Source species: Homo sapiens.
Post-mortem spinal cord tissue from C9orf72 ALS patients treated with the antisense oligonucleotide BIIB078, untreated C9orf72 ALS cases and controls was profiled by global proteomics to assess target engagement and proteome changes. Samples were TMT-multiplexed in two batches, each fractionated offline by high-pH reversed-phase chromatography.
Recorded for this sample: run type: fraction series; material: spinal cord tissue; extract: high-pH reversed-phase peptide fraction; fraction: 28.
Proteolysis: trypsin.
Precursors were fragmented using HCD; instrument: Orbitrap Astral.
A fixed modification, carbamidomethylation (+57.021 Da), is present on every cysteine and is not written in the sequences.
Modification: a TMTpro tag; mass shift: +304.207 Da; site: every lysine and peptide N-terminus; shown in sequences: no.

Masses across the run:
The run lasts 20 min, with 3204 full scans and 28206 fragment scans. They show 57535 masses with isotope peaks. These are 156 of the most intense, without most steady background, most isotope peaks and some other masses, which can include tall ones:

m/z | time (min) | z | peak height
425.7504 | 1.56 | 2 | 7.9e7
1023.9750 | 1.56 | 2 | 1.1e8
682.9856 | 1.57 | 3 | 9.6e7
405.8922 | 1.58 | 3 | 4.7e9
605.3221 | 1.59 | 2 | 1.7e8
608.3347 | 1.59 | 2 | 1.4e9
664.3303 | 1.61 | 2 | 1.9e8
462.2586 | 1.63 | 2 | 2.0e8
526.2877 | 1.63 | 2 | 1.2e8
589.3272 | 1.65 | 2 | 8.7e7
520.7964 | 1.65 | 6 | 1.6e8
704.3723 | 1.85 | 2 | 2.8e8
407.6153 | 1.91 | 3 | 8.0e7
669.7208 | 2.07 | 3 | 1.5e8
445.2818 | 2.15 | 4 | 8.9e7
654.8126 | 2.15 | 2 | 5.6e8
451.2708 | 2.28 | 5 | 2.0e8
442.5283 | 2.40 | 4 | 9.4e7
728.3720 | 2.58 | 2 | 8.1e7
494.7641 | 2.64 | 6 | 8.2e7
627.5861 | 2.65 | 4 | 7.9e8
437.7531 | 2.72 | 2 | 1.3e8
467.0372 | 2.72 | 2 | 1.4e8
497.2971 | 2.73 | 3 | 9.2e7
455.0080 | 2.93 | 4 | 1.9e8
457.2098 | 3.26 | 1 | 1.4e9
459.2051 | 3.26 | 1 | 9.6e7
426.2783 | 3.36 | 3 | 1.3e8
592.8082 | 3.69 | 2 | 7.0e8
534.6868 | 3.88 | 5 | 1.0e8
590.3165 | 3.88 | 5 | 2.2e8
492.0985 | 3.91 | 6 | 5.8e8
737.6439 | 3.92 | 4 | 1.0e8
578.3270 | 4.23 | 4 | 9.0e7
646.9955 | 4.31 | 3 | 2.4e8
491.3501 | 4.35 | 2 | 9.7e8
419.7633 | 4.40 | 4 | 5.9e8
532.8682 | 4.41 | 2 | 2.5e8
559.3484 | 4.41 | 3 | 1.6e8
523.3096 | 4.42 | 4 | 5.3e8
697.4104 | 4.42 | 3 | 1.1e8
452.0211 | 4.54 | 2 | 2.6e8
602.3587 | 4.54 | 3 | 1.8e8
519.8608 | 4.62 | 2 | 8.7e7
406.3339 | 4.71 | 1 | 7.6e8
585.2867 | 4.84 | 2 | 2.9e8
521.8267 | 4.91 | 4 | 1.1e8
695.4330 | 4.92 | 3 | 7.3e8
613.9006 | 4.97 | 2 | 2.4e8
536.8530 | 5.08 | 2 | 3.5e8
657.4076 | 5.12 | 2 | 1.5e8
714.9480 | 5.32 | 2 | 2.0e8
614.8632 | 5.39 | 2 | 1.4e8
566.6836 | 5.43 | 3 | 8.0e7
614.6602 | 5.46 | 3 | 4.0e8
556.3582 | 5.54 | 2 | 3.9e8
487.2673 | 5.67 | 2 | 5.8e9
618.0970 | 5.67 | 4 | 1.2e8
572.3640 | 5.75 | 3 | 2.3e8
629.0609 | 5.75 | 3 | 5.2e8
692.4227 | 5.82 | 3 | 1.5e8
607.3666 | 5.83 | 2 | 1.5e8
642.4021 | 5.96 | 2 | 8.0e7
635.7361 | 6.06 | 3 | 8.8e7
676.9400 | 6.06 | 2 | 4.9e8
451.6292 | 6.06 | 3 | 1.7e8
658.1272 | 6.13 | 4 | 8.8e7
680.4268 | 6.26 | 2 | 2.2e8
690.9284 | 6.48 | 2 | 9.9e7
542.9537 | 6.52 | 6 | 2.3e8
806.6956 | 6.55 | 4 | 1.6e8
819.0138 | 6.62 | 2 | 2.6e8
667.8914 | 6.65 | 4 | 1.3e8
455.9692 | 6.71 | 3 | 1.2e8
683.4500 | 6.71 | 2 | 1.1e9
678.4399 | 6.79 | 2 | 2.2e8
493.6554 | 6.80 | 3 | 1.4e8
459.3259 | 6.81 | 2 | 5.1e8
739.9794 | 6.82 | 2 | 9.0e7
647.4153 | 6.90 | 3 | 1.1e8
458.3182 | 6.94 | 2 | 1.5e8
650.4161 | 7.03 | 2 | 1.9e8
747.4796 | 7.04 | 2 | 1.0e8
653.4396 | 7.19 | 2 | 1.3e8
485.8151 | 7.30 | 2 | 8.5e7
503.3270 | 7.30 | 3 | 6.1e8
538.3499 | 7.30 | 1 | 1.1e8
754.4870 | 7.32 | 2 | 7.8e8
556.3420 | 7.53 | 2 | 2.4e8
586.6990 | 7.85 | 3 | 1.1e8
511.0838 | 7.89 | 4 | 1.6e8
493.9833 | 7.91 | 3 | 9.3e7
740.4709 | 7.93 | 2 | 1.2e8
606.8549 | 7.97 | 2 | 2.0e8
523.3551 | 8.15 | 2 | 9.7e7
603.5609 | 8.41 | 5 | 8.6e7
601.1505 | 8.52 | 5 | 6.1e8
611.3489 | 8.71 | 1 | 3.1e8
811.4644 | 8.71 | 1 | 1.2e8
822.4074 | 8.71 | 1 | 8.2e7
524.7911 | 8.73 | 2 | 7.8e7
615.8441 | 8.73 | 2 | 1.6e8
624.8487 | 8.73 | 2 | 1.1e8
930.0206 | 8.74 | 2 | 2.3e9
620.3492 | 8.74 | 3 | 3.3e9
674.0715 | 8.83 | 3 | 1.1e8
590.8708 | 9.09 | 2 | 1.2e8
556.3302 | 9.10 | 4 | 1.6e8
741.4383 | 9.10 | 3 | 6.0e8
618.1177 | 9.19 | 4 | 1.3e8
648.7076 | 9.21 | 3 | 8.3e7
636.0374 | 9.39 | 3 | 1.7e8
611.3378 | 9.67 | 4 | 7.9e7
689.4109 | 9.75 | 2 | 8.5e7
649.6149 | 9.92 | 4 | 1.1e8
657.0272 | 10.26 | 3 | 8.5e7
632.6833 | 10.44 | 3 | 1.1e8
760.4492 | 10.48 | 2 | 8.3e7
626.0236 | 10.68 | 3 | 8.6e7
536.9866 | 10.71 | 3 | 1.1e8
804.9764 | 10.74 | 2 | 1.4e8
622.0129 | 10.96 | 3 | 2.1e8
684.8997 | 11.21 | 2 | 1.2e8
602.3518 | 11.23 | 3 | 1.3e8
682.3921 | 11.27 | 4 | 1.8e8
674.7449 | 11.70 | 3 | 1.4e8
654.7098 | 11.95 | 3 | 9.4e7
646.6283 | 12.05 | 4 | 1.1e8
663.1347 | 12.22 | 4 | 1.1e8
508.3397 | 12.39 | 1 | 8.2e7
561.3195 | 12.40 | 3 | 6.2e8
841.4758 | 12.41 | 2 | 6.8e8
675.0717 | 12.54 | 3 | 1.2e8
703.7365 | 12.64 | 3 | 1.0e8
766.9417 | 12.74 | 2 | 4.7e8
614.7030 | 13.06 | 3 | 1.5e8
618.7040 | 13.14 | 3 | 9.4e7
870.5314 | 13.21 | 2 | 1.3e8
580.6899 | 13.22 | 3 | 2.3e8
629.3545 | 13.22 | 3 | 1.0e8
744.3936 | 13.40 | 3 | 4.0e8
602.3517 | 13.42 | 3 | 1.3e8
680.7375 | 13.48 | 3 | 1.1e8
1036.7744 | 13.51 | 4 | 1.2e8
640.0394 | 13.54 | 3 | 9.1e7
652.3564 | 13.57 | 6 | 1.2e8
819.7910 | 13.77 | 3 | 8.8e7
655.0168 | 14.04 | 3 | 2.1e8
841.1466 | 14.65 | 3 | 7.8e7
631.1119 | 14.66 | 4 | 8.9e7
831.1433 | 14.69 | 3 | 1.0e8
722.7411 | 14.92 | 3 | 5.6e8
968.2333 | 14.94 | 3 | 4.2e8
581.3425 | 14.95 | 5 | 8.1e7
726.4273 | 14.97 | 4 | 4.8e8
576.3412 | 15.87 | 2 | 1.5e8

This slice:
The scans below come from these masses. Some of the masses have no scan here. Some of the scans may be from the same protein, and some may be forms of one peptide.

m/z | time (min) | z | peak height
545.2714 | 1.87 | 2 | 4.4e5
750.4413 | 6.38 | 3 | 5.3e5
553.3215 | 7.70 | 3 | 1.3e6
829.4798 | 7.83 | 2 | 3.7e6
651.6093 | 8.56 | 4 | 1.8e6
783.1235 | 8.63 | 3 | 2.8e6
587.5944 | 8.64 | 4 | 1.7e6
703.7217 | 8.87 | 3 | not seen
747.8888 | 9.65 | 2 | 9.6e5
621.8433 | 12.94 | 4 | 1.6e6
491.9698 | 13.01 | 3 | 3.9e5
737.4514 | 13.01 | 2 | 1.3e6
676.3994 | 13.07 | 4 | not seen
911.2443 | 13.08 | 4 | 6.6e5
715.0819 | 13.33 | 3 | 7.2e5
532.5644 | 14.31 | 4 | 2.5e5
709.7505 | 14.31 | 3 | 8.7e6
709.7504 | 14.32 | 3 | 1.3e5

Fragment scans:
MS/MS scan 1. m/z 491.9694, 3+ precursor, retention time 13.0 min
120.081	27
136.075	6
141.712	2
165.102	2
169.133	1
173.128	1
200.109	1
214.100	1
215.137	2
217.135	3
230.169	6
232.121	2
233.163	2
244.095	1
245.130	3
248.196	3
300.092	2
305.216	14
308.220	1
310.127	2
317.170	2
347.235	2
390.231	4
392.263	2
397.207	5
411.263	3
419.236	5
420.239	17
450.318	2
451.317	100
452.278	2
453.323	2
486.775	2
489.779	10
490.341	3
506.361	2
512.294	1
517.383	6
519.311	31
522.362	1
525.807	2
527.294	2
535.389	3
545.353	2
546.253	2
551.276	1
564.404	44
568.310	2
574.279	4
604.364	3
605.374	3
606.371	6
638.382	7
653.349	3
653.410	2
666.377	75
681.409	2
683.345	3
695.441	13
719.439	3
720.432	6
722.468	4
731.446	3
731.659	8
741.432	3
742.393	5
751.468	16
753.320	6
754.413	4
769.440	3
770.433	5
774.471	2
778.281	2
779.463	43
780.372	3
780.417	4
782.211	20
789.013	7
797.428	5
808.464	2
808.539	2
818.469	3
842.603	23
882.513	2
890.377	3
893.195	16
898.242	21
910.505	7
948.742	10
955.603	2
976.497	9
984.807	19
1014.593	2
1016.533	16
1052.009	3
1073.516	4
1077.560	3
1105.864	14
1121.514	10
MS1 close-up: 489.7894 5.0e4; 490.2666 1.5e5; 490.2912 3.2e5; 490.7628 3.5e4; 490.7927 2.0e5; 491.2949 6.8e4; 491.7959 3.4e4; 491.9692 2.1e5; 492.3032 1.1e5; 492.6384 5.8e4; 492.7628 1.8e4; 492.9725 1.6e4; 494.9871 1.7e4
Peak labels:
451.317  y1 +K
564.404  y2 +L
695.441  y3 +M
808.539  y4 +L
955.603  y5 +F
420.239  b1 +D
519.311  b2 +V
666.377  b3 +F
779.463  b4 +L
910.505  b5 +M
638.382  a3
751.468  a4
882.513  a5
217.135  int LM-CO
245.130  int LM
120.081  F immonium
305.216  intact tag
Candidate: DVFLMLK, confident, 99%
From: Kinesin-like protein KIF2A (KIF2A, O00139)

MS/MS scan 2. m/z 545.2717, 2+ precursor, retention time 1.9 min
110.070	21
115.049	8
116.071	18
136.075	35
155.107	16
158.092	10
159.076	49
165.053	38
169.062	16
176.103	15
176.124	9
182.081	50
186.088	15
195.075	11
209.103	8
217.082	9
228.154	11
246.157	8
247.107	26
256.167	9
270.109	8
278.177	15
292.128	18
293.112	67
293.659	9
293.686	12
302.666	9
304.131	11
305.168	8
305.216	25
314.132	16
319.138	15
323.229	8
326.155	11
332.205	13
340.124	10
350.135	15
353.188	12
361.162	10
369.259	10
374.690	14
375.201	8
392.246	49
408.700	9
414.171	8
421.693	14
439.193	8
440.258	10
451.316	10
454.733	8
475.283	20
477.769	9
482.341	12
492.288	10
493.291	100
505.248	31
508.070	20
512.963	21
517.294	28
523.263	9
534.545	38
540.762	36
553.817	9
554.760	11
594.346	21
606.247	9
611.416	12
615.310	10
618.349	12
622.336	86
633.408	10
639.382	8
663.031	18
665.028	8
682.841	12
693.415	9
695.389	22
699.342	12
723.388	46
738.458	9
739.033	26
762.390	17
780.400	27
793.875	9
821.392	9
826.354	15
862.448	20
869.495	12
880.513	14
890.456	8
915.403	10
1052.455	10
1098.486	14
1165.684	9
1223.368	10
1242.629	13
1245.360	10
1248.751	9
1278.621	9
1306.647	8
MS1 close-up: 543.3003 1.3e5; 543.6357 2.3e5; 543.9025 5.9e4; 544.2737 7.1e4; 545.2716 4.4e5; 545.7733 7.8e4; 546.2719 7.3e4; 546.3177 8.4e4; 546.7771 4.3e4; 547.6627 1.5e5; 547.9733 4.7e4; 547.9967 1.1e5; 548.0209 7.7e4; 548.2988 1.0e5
Peak labels:
182.081  y1 +Y
392.246  b1 +S
493.291  b2 +T
622.336  b3 +E
723.388  b4 +T
780.400  b5 +G
292.128  y2-H2O
293.112  y2-NH3
350.135  y3-NH3
475.283  b2-H2O
762.390  b5-H2O
890.456  b6-H2O
594.346  a3
695.389  a4
136.075  Y immonium
305.216  intact tag
Candidate: STETGQY, confident, 98%
From: Fibroblast growth factor 1 (FGF1, P05230)

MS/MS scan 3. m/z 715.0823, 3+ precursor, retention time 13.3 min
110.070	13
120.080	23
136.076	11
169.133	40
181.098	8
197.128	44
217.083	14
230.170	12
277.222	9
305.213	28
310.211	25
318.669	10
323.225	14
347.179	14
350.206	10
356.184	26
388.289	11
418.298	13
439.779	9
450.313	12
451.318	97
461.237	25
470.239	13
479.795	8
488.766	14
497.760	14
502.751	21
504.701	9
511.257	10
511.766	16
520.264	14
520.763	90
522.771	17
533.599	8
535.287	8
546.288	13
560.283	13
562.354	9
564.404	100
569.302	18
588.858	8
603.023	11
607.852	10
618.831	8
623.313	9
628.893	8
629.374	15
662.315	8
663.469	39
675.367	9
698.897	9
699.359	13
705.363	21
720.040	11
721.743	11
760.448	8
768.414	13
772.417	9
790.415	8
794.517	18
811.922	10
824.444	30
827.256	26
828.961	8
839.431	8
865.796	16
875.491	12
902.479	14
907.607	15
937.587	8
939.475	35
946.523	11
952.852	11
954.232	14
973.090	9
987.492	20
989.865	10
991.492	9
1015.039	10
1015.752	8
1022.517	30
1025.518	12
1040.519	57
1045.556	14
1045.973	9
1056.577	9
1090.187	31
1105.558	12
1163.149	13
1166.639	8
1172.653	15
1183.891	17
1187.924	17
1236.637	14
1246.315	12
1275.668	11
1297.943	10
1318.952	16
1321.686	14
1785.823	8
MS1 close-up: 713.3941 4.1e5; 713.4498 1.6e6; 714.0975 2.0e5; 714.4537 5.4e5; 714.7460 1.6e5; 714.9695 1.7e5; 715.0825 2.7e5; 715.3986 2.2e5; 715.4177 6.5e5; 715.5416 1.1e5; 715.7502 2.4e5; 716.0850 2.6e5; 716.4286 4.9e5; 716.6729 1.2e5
Peak labels:
451.318  y1 +K
564.404  y2 +I
663.469  y3 +V
794.517  y4 +M
907.607  y5 +L
824.444  b5
939.475  b6 +D
1040.519  b7 +T
1236.637  b9 +PV
535.287  b2-H2O
760.448  b5-CH4SO
1022.517  b7-H2O
310.211  int PVL
305.213  intact tag
Candidate: TM[+15.9949]TGLDTPVLMVIK, confident, 99%
From: Oxidation resistance protein 1 (OXR1, Q8N573)

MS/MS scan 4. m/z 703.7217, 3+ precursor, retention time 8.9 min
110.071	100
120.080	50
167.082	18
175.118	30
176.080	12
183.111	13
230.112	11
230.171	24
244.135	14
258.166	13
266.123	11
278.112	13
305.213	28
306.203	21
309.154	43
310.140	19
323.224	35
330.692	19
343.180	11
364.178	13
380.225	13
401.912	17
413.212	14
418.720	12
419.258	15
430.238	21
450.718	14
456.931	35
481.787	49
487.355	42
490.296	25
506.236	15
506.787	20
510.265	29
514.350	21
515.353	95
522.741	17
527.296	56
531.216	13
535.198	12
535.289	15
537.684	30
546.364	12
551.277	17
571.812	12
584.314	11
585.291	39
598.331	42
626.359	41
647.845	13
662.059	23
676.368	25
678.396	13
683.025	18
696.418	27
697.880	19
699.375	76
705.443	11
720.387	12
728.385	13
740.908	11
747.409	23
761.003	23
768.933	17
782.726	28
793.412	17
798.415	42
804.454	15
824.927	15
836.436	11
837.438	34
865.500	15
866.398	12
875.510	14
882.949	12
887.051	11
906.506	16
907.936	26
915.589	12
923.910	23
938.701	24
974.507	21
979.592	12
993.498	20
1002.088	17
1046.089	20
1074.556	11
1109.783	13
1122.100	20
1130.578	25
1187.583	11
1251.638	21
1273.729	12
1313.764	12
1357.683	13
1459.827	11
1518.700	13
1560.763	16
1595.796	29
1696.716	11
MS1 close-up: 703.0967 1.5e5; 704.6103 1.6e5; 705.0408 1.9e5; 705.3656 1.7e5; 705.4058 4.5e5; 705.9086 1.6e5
Peak labels:
175.118  y1 +R
430.238  y4 +PTG
527.296  y5 +P
598.331  y6 +A
699.375  y7 +T
836.436  y8 +H
418.720  y8²⁺
1130.578  y10 +FF
1187.583  y11 +G
515.353  b2 +PL
979.592  b7
1273.729  b9 +FF
413.212  y4-NH3
510.265  y5-NH3
585.291  y11-H2O²⁺
747.409  b11-H2O²⁺
487.355  a2
309.154  int PPN
110.071  H immonium
120.080  F immonium
305.213  intact tag
Candidate: PLPPNVGFFHTAPPTGR, confident, 99%
From: Serine/threonine-protein kinase WNK2 (WNK2, Q9Y3S1)

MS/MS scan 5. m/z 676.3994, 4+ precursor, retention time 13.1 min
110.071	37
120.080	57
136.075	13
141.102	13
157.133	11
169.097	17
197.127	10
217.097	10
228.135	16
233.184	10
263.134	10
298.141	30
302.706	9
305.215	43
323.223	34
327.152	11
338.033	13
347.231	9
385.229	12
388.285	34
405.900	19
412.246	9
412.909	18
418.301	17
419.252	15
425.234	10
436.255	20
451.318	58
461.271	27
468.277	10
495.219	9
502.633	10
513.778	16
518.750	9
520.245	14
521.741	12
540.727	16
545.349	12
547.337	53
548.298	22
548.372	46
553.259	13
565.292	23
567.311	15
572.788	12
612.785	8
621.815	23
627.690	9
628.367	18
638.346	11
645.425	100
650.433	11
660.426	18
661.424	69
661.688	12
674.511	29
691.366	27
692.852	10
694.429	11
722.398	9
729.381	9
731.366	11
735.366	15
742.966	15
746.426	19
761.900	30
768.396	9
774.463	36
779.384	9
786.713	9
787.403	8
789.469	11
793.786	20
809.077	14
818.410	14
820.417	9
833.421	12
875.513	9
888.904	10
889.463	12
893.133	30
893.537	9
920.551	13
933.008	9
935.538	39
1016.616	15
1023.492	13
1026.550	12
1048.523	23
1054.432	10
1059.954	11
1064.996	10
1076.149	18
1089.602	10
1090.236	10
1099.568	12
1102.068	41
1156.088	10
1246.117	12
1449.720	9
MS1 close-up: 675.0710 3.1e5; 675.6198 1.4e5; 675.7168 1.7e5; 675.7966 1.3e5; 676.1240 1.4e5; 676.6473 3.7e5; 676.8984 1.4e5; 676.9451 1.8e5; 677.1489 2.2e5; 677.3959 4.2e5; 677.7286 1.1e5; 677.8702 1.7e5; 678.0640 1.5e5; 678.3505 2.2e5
Peak labels:
451.318  y1 +K
548.372  y2 +P
645.425  y3 +P
661.424  y6²⁺ +PFK
742.966  y7²⁺ +Y
418.301  b1 +I
547.337  b2 +E
660.426  b3 +I
774.463  b4 +N
298.141  int PAE
120.080  F immonium
136.075  Y immonium
305.215  intact tag
Candidate: IEINFPAEYPFKPPK, confident, 99%
From: Ubiquitin-conjugating enzyme E2 L3 (UBE2L3, P68036)

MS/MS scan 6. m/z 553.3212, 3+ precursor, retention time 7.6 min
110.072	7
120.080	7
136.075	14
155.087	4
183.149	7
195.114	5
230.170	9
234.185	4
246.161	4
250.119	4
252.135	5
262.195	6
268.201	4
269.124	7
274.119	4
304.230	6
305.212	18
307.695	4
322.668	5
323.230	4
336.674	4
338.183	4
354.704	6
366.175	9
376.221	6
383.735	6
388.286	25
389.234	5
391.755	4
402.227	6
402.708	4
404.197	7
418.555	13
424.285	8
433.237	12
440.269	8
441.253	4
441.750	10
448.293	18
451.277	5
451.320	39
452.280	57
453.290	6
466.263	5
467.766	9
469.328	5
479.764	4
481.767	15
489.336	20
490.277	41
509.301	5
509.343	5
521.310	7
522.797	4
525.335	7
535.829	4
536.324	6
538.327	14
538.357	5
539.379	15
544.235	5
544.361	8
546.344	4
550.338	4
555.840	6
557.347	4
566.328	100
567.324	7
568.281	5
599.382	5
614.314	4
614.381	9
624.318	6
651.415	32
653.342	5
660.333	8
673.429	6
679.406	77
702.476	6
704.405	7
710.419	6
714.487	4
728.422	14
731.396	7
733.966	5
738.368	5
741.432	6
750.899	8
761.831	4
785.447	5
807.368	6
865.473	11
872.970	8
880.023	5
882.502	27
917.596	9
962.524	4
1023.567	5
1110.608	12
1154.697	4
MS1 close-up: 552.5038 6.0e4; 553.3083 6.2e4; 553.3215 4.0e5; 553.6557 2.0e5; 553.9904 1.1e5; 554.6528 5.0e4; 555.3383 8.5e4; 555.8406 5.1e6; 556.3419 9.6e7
Peak labels:
451.320  y1 +K
614.381  y2 +Y
307.695  y2²⁺
728.422  y3 +N
785.447  y4 +G
882.502  y5 +P
441.750  y5²⁺
490.277  y6²⁺ +P
452.280  b1 +F
566.328  b2 +N
679.406  b3 +L
865.473  y5-NH3
433.237  y5-NH3²⁺
962.524  y6-NH3
481.767  y6-NH3²⁺
424.285  a1
538.327  a2
651.415  a3
195.114  int PP
252.135  int PPG
269.124  int PGN
366.175  int PPGN
120.080  F immonium
136.075  Y immonium
305.212  intact tag
Candidate: FNLPPGNYK, confident, 99%
From: Fibroblast growth factor 1 (FGF1, P05230)

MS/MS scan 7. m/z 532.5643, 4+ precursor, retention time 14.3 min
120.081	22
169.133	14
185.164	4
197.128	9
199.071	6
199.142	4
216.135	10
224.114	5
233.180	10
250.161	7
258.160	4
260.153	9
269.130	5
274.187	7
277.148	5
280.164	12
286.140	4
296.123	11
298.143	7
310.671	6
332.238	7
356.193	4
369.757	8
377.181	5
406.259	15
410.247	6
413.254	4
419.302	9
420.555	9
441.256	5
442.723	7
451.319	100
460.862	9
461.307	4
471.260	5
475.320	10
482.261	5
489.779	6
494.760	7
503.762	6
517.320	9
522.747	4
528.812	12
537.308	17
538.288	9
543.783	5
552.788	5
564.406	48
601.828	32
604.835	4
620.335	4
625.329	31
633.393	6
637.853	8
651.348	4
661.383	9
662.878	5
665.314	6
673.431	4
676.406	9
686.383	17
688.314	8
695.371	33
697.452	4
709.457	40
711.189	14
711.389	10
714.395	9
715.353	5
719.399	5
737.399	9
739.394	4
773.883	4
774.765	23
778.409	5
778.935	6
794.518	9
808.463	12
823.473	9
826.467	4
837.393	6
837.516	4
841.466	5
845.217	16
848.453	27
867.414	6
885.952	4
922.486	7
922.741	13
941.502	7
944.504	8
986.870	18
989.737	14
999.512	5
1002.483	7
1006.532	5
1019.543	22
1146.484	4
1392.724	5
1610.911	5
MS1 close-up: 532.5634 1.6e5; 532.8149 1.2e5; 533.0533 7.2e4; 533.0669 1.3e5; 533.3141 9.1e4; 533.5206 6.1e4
Compared with scan 3, the neutral mass is about 16.00 Da lighter. Recurring here: that scan's y1, y2 and y4. Shifted by that mass: scan 3's b5 to 808.463.
Peak labels:
451.319  y1 +K
564.406  y2 +I
332.238  y3²⁺ +V
794.518  y4 +M
406.259  b1 +T
537.308  b2 +M
695.371  b4 +TG
808.463  b5 +L
620.335  b3-H2O
1006.532  b7-H2O
286.140  int GLD
441.256  int PVLM
Candidate: TMTGLDTPVLMVIK, confident, 99%
From: Oxidation resistance protein 1 (OXR1, Q8N573)

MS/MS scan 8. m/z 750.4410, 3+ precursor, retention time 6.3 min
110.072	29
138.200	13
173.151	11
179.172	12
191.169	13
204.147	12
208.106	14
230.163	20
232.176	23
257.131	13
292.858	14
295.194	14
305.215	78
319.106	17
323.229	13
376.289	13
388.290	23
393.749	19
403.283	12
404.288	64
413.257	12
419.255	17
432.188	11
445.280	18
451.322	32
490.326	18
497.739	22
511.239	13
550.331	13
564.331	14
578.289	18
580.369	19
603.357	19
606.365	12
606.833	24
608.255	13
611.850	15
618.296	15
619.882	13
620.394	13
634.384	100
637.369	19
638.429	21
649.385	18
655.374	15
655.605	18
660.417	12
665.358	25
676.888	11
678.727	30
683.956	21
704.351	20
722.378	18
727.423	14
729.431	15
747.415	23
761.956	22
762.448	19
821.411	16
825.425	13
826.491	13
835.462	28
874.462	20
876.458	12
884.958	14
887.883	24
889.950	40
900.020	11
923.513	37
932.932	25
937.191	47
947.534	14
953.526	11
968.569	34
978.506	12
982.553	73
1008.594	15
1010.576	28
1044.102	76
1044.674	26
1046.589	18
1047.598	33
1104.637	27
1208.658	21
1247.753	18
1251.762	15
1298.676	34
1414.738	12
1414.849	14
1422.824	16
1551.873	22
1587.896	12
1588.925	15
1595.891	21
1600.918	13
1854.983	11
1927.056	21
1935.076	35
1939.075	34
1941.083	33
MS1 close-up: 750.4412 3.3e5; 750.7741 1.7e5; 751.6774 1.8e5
Peak labels:
451.322  y1 +K
580.369  y2 +E
727.423  y3 +F
982.553  y6 +PAS
1414.849  y7 +K
923.513  y11²⁺
404.288  b1 +V
665.358  b3 +TC
722.378  b4 +G
835.462  b5 +I
634.384  b6²⁺ +K
761.956  b9²⁺ +PAS
900.020  b11²⁺ +FE
826.491  b10-H2O²⁺
376.289  a1
637.369  a3
319.106  int TCG
432.188  int TCGI
305.215  intact tag
Candidate: VTCGIKPASFEK, confident, 99%
From: Serine/threonine-protein kinase WNK2 (WNK2, Q9Y3S1)

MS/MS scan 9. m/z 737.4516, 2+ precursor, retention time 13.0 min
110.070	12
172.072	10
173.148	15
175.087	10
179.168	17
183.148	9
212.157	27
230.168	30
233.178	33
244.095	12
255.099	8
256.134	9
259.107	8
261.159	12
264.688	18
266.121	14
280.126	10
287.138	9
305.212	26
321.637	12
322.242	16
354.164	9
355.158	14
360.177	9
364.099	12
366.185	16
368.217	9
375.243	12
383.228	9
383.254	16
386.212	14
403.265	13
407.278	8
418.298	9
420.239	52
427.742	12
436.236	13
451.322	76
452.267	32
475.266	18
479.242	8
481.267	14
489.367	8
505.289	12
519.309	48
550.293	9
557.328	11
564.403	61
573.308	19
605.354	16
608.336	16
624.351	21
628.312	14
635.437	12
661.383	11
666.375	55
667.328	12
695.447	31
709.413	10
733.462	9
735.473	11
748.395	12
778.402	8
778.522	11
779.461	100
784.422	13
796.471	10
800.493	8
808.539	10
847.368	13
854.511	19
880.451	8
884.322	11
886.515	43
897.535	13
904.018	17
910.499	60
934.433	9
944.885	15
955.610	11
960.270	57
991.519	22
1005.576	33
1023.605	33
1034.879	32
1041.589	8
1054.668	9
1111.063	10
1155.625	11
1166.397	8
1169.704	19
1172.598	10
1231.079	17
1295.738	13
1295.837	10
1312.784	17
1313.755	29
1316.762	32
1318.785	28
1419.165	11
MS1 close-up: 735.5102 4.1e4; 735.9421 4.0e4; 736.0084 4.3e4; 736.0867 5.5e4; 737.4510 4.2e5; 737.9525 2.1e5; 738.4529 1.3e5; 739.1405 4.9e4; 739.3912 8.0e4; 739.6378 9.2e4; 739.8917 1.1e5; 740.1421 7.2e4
The same neutral mass as scan 1, at another charge and at about the same time. Shared peaks include that scan's b3, b4, b5, y1, y2, y3, y4 and y5.
Peak labels:
451.322  y1 +K
564.403  y2 +L
695.447  y3 +M
808.539  y4 +L
955.610  y5 +F
1054.668  y6 +V
420.239  b1 +D
519.309  b2 +V
666.375  b3 +F
779.461  b4 +L
910.499  b5 +M
1023.605  b6 +L
1005.576  b6-H2O
305.212  intact tag
Candidate: DVFLMLK, confident, 99%
From: Kinesin-like protein KIF2A (KIF2A, O00139)

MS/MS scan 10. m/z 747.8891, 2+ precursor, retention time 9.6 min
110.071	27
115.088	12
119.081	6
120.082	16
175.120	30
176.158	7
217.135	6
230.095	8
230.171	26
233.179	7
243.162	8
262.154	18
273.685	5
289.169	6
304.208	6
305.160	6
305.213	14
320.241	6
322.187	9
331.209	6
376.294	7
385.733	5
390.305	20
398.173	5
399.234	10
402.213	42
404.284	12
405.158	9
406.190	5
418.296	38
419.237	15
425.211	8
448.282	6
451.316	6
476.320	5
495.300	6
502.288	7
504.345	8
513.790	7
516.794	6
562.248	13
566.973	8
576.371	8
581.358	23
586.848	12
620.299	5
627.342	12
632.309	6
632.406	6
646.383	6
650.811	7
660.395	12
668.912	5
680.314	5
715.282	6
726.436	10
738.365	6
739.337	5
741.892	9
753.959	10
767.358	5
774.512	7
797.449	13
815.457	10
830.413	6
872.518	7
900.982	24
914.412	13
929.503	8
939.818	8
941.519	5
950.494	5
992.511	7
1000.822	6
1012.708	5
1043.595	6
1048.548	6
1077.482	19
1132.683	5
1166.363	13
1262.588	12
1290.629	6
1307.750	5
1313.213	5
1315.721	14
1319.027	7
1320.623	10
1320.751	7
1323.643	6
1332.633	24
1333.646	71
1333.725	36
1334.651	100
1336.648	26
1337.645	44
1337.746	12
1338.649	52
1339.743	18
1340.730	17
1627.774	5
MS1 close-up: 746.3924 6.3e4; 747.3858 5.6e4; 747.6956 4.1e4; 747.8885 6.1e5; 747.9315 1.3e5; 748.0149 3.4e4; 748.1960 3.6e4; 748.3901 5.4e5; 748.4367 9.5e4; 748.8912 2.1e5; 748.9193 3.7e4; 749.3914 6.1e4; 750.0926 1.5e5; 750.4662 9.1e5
Peak labels:
175.120  y1 +R
322.187  y2 +F
419.237  y3 +P
680.314  y5 +TC
914.412  y7 +FS
1077.482  y8 +Y
418.296  b1 +L
581.358  b2 +Y
815.457  b4 +FS
305.160  y2-NH3
402.213  y3-NH3
797.449  b4-H2O
390.305  a1
405.158  int CPF
120.082  F immonium
305.213  intact tag
Candidate: LYFSTCPFR, confident, 99%
From: Nuclear pore complex protein Nup155 (NUP155, O75694)

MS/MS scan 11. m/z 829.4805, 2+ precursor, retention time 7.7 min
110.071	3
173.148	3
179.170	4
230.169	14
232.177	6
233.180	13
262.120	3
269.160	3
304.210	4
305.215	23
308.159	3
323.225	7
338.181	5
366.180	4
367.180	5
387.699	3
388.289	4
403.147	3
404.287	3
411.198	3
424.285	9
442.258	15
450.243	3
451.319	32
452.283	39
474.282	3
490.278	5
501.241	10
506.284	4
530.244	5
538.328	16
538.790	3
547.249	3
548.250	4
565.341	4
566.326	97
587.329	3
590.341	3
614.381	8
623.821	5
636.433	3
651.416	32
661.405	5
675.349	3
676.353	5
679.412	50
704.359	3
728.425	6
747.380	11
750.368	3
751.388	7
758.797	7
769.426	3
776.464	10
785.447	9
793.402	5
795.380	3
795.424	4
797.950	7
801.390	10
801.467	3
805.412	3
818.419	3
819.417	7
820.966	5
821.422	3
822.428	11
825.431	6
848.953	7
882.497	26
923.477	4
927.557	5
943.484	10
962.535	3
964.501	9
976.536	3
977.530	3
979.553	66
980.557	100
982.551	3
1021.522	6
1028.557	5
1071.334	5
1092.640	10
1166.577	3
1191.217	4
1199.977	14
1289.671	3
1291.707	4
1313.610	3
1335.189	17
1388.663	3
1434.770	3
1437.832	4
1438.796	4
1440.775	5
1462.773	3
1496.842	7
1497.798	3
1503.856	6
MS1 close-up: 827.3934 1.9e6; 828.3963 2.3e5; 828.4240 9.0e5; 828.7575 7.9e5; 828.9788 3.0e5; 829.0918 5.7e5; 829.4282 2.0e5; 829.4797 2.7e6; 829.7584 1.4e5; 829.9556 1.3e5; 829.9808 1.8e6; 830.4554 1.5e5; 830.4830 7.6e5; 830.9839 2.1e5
Same neutral mass as scan 6, in a different charge state and at about the same time. Shared peaks include that scan's b2, b3, y1, y2, y3, y4, y5 and y6²⁺.
Peak labels:
451.319  y1 +K
614.381  y2 +Y
728.425  y3 +N
785.447  y4 +G
882.497  y5 +P
979.553  y6 +P
490.278  y6²⁺
1092.640  y7 +L
452.283  b1 +F
566.326  b2 +N
679.412  b3 +L
776.464  b4 +P
962.535  y6-NH3
661.405  b3-H2O
424.285  a1
538.328  a2
651.416  a3
820.966  p-NH3²⁺
366.180  int PPGN
305.215  intact tag
Candidate: FNLPPGNYK, confident, 99%
From: Fibroblast growth factor 1 (FGF1, P05230)

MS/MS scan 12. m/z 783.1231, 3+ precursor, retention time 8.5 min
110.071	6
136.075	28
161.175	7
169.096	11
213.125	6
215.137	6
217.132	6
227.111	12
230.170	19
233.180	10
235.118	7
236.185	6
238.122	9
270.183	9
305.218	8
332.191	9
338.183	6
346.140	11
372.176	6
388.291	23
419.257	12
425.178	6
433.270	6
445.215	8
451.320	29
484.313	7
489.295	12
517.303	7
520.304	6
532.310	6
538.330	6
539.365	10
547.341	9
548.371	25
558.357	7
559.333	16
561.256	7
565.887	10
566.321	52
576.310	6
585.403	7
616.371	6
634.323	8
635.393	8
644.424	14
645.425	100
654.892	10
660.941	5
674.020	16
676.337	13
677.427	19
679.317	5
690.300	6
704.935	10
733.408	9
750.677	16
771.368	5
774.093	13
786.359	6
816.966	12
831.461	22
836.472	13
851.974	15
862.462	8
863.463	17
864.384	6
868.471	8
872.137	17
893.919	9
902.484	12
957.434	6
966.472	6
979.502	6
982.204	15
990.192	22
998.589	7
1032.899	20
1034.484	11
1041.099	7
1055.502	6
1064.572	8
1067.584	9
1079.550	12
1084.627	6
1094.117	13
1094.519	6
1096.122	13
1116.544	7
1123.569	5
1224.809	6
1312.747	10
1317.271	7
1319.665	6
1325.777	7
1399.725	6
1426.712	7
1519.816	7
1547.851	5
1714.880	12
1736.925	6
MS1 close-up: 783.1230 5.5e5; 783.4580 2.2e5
Relative to scan 5, the neutral mass is about 355.22 Da lighter. Recurring here: that scan's y1, y2 and y3.
Peak labels:
451.320  y1 +K
548.371  y2 +P
645.425  y3 +P
539.365  y4²⁺ +K
1224.809  y5 +F
419.257  b1 +N
566.321  b2 +F
863.463  b5 +PAE
1123.569  b7 +YP
851.974  b9²⁺ +FK
538.330  a2
677.427  int PFK
136.075  Y immonium
Candidate: NFPAEYPFKPPK, confident, 99%
From: Ubiquitin-conjugating enzyme E2 L3 (UBE2L3, P68036)

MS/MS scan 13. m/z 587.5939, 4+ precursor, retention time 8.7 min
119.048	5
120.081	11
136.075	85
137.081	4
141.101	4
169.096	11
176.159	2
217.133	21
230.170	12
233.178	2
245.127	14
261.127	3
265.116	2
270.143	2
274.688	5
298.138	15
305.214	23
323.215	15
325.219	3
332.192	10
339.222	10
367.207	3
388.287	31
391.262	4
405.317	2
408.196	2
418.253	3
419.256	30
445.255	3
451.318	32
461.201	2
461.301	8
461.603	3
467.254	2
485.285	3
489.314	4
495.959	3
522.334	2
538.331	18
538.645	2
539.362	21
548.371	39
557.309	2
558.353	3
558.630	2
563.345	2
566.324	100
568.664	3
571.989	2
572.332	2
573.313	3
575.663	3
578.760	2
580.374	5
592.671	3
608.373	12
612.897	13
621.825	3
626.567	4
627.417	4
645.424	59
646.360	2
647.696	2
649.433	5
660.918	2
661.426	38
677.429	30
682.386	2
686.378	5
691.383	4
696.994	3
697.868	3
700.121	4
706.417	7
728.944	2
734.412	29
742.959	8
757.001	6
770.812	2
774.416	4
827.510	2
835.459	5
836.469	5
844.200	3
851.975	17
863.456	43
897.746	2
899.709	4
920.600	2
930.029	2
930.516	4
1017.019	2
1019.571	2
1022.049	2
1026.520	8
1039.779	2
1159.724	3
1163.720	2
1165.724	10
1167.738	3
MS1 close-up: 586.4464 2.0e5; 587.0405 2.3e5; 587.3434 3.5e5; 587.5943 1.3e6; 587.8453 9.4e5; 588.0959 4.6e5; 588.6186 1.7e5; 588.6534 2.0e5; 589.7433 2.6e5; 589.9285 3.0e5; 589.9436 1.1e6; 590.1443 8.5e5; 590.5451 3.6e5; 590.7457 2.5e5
The same neutral mass as scan 12, in a different charge state and at about the same time. Shared peaks include that scan's b1, b2, b5, b9²⁺, y1, y2, y3 and y4²⁺.
Peak labels:
451.318  y1 +K
548.371  y2 +P
274.688  y2²⁺
645.424  y3 +P
323.215  y3²⁺
539.362  y4²⁺ +K
612.897  y5²⁺ +F
661.426  y6²⁺ +P
742.959  y7²⁺ +Y
419.256  b1 +N
566.324  b2 +F
734.412  b4 +PA
863.456  b5 +E
1026.520  b6 +Y
851.975  b9²⁺ +PFK
627.417  y3-H2O
391.262  a1
538.331  a2
706.417  a4
835.459  a5
141.101  int PA-CO
169.096  int PA
217.133  int FP-CO
245.127  int FP
298.138  int PAE
461.201  int PAEY
580.374  int FK
677.429  int PFK
120.081  F immonium
136.075  Y immonium
305.214  intact tag
137.081  Y immonium+i
836.469  a5+i
Candidate: NFPAEYPFKPPK, confident, 99%
From: Ubiquitin-conjugating enzyme E2 L3 (UBE2L3, P68036)

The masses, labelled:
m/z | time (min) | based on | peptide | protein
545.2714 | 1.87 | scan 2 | STETGQY | FGF1
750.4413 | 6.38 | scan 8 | VTCGIKPASFEK | WNK2
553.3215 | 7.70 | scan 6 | FNLPPGNYK | FGF1
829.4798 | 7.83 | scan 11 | FNLPPGNYK | FGF1
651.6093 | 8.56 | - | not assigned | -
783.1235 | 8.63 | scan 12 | NFPAEYPFKPPK | UBE2L3
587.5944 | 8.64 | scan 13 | NFPAEYPFKPPK | UBE2L3
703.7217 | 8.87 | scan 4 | PLPPNVGFFHTAPPTGR | WNK2
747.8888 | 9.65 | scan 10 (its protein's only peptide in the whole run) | LYFSTCPFR | NUP155 (rests on one peptide)
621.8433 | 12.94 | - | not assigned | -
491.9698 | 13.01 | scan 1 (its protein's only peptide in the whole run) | DVFLMLK | KIF2A (rests on one peptide)
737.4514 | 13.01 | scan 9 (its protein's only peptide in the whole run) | DVFLMLK | KIF2A (rests on one peptide)
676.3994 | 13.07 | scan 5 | IEINFPAEYPFKPPK | UBE2L3
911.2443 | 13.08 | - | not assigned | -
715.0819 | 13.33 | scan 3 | TM[+15.9949]TGLDTPVLMVIK | OXR1
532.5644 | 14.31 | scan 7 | TMTGLDTPVLMVIK | OXR1
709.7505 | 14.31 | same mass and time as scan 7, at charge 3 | TMTGLDTPVLMVIK | OXR1
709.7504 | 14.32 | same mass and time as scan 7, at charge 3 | TMTGLDTPVLMVIK | OXR1

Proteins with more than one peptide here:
- Scans 2, 6 and 11: 2 peptides of Fibroblast growth factor 1 (FGF1, P05230). These scans cover residues 16-24 and 73-79 of its 155 residues.
- Scans 4 and 8: 2 peptides of Serine/threonine-protein kinase WNK2 (WNK2, Q9Y3S1). These scans cover residues 409-420 and 1966-1982 of its 2297 residues.
- Scans 5, 12 and 13: 2 peptides of Ubiquitin-conjugating enzyme E2 L3 (UBE2L3, P68036). These scans cover residues 53-67 of its 154 residues.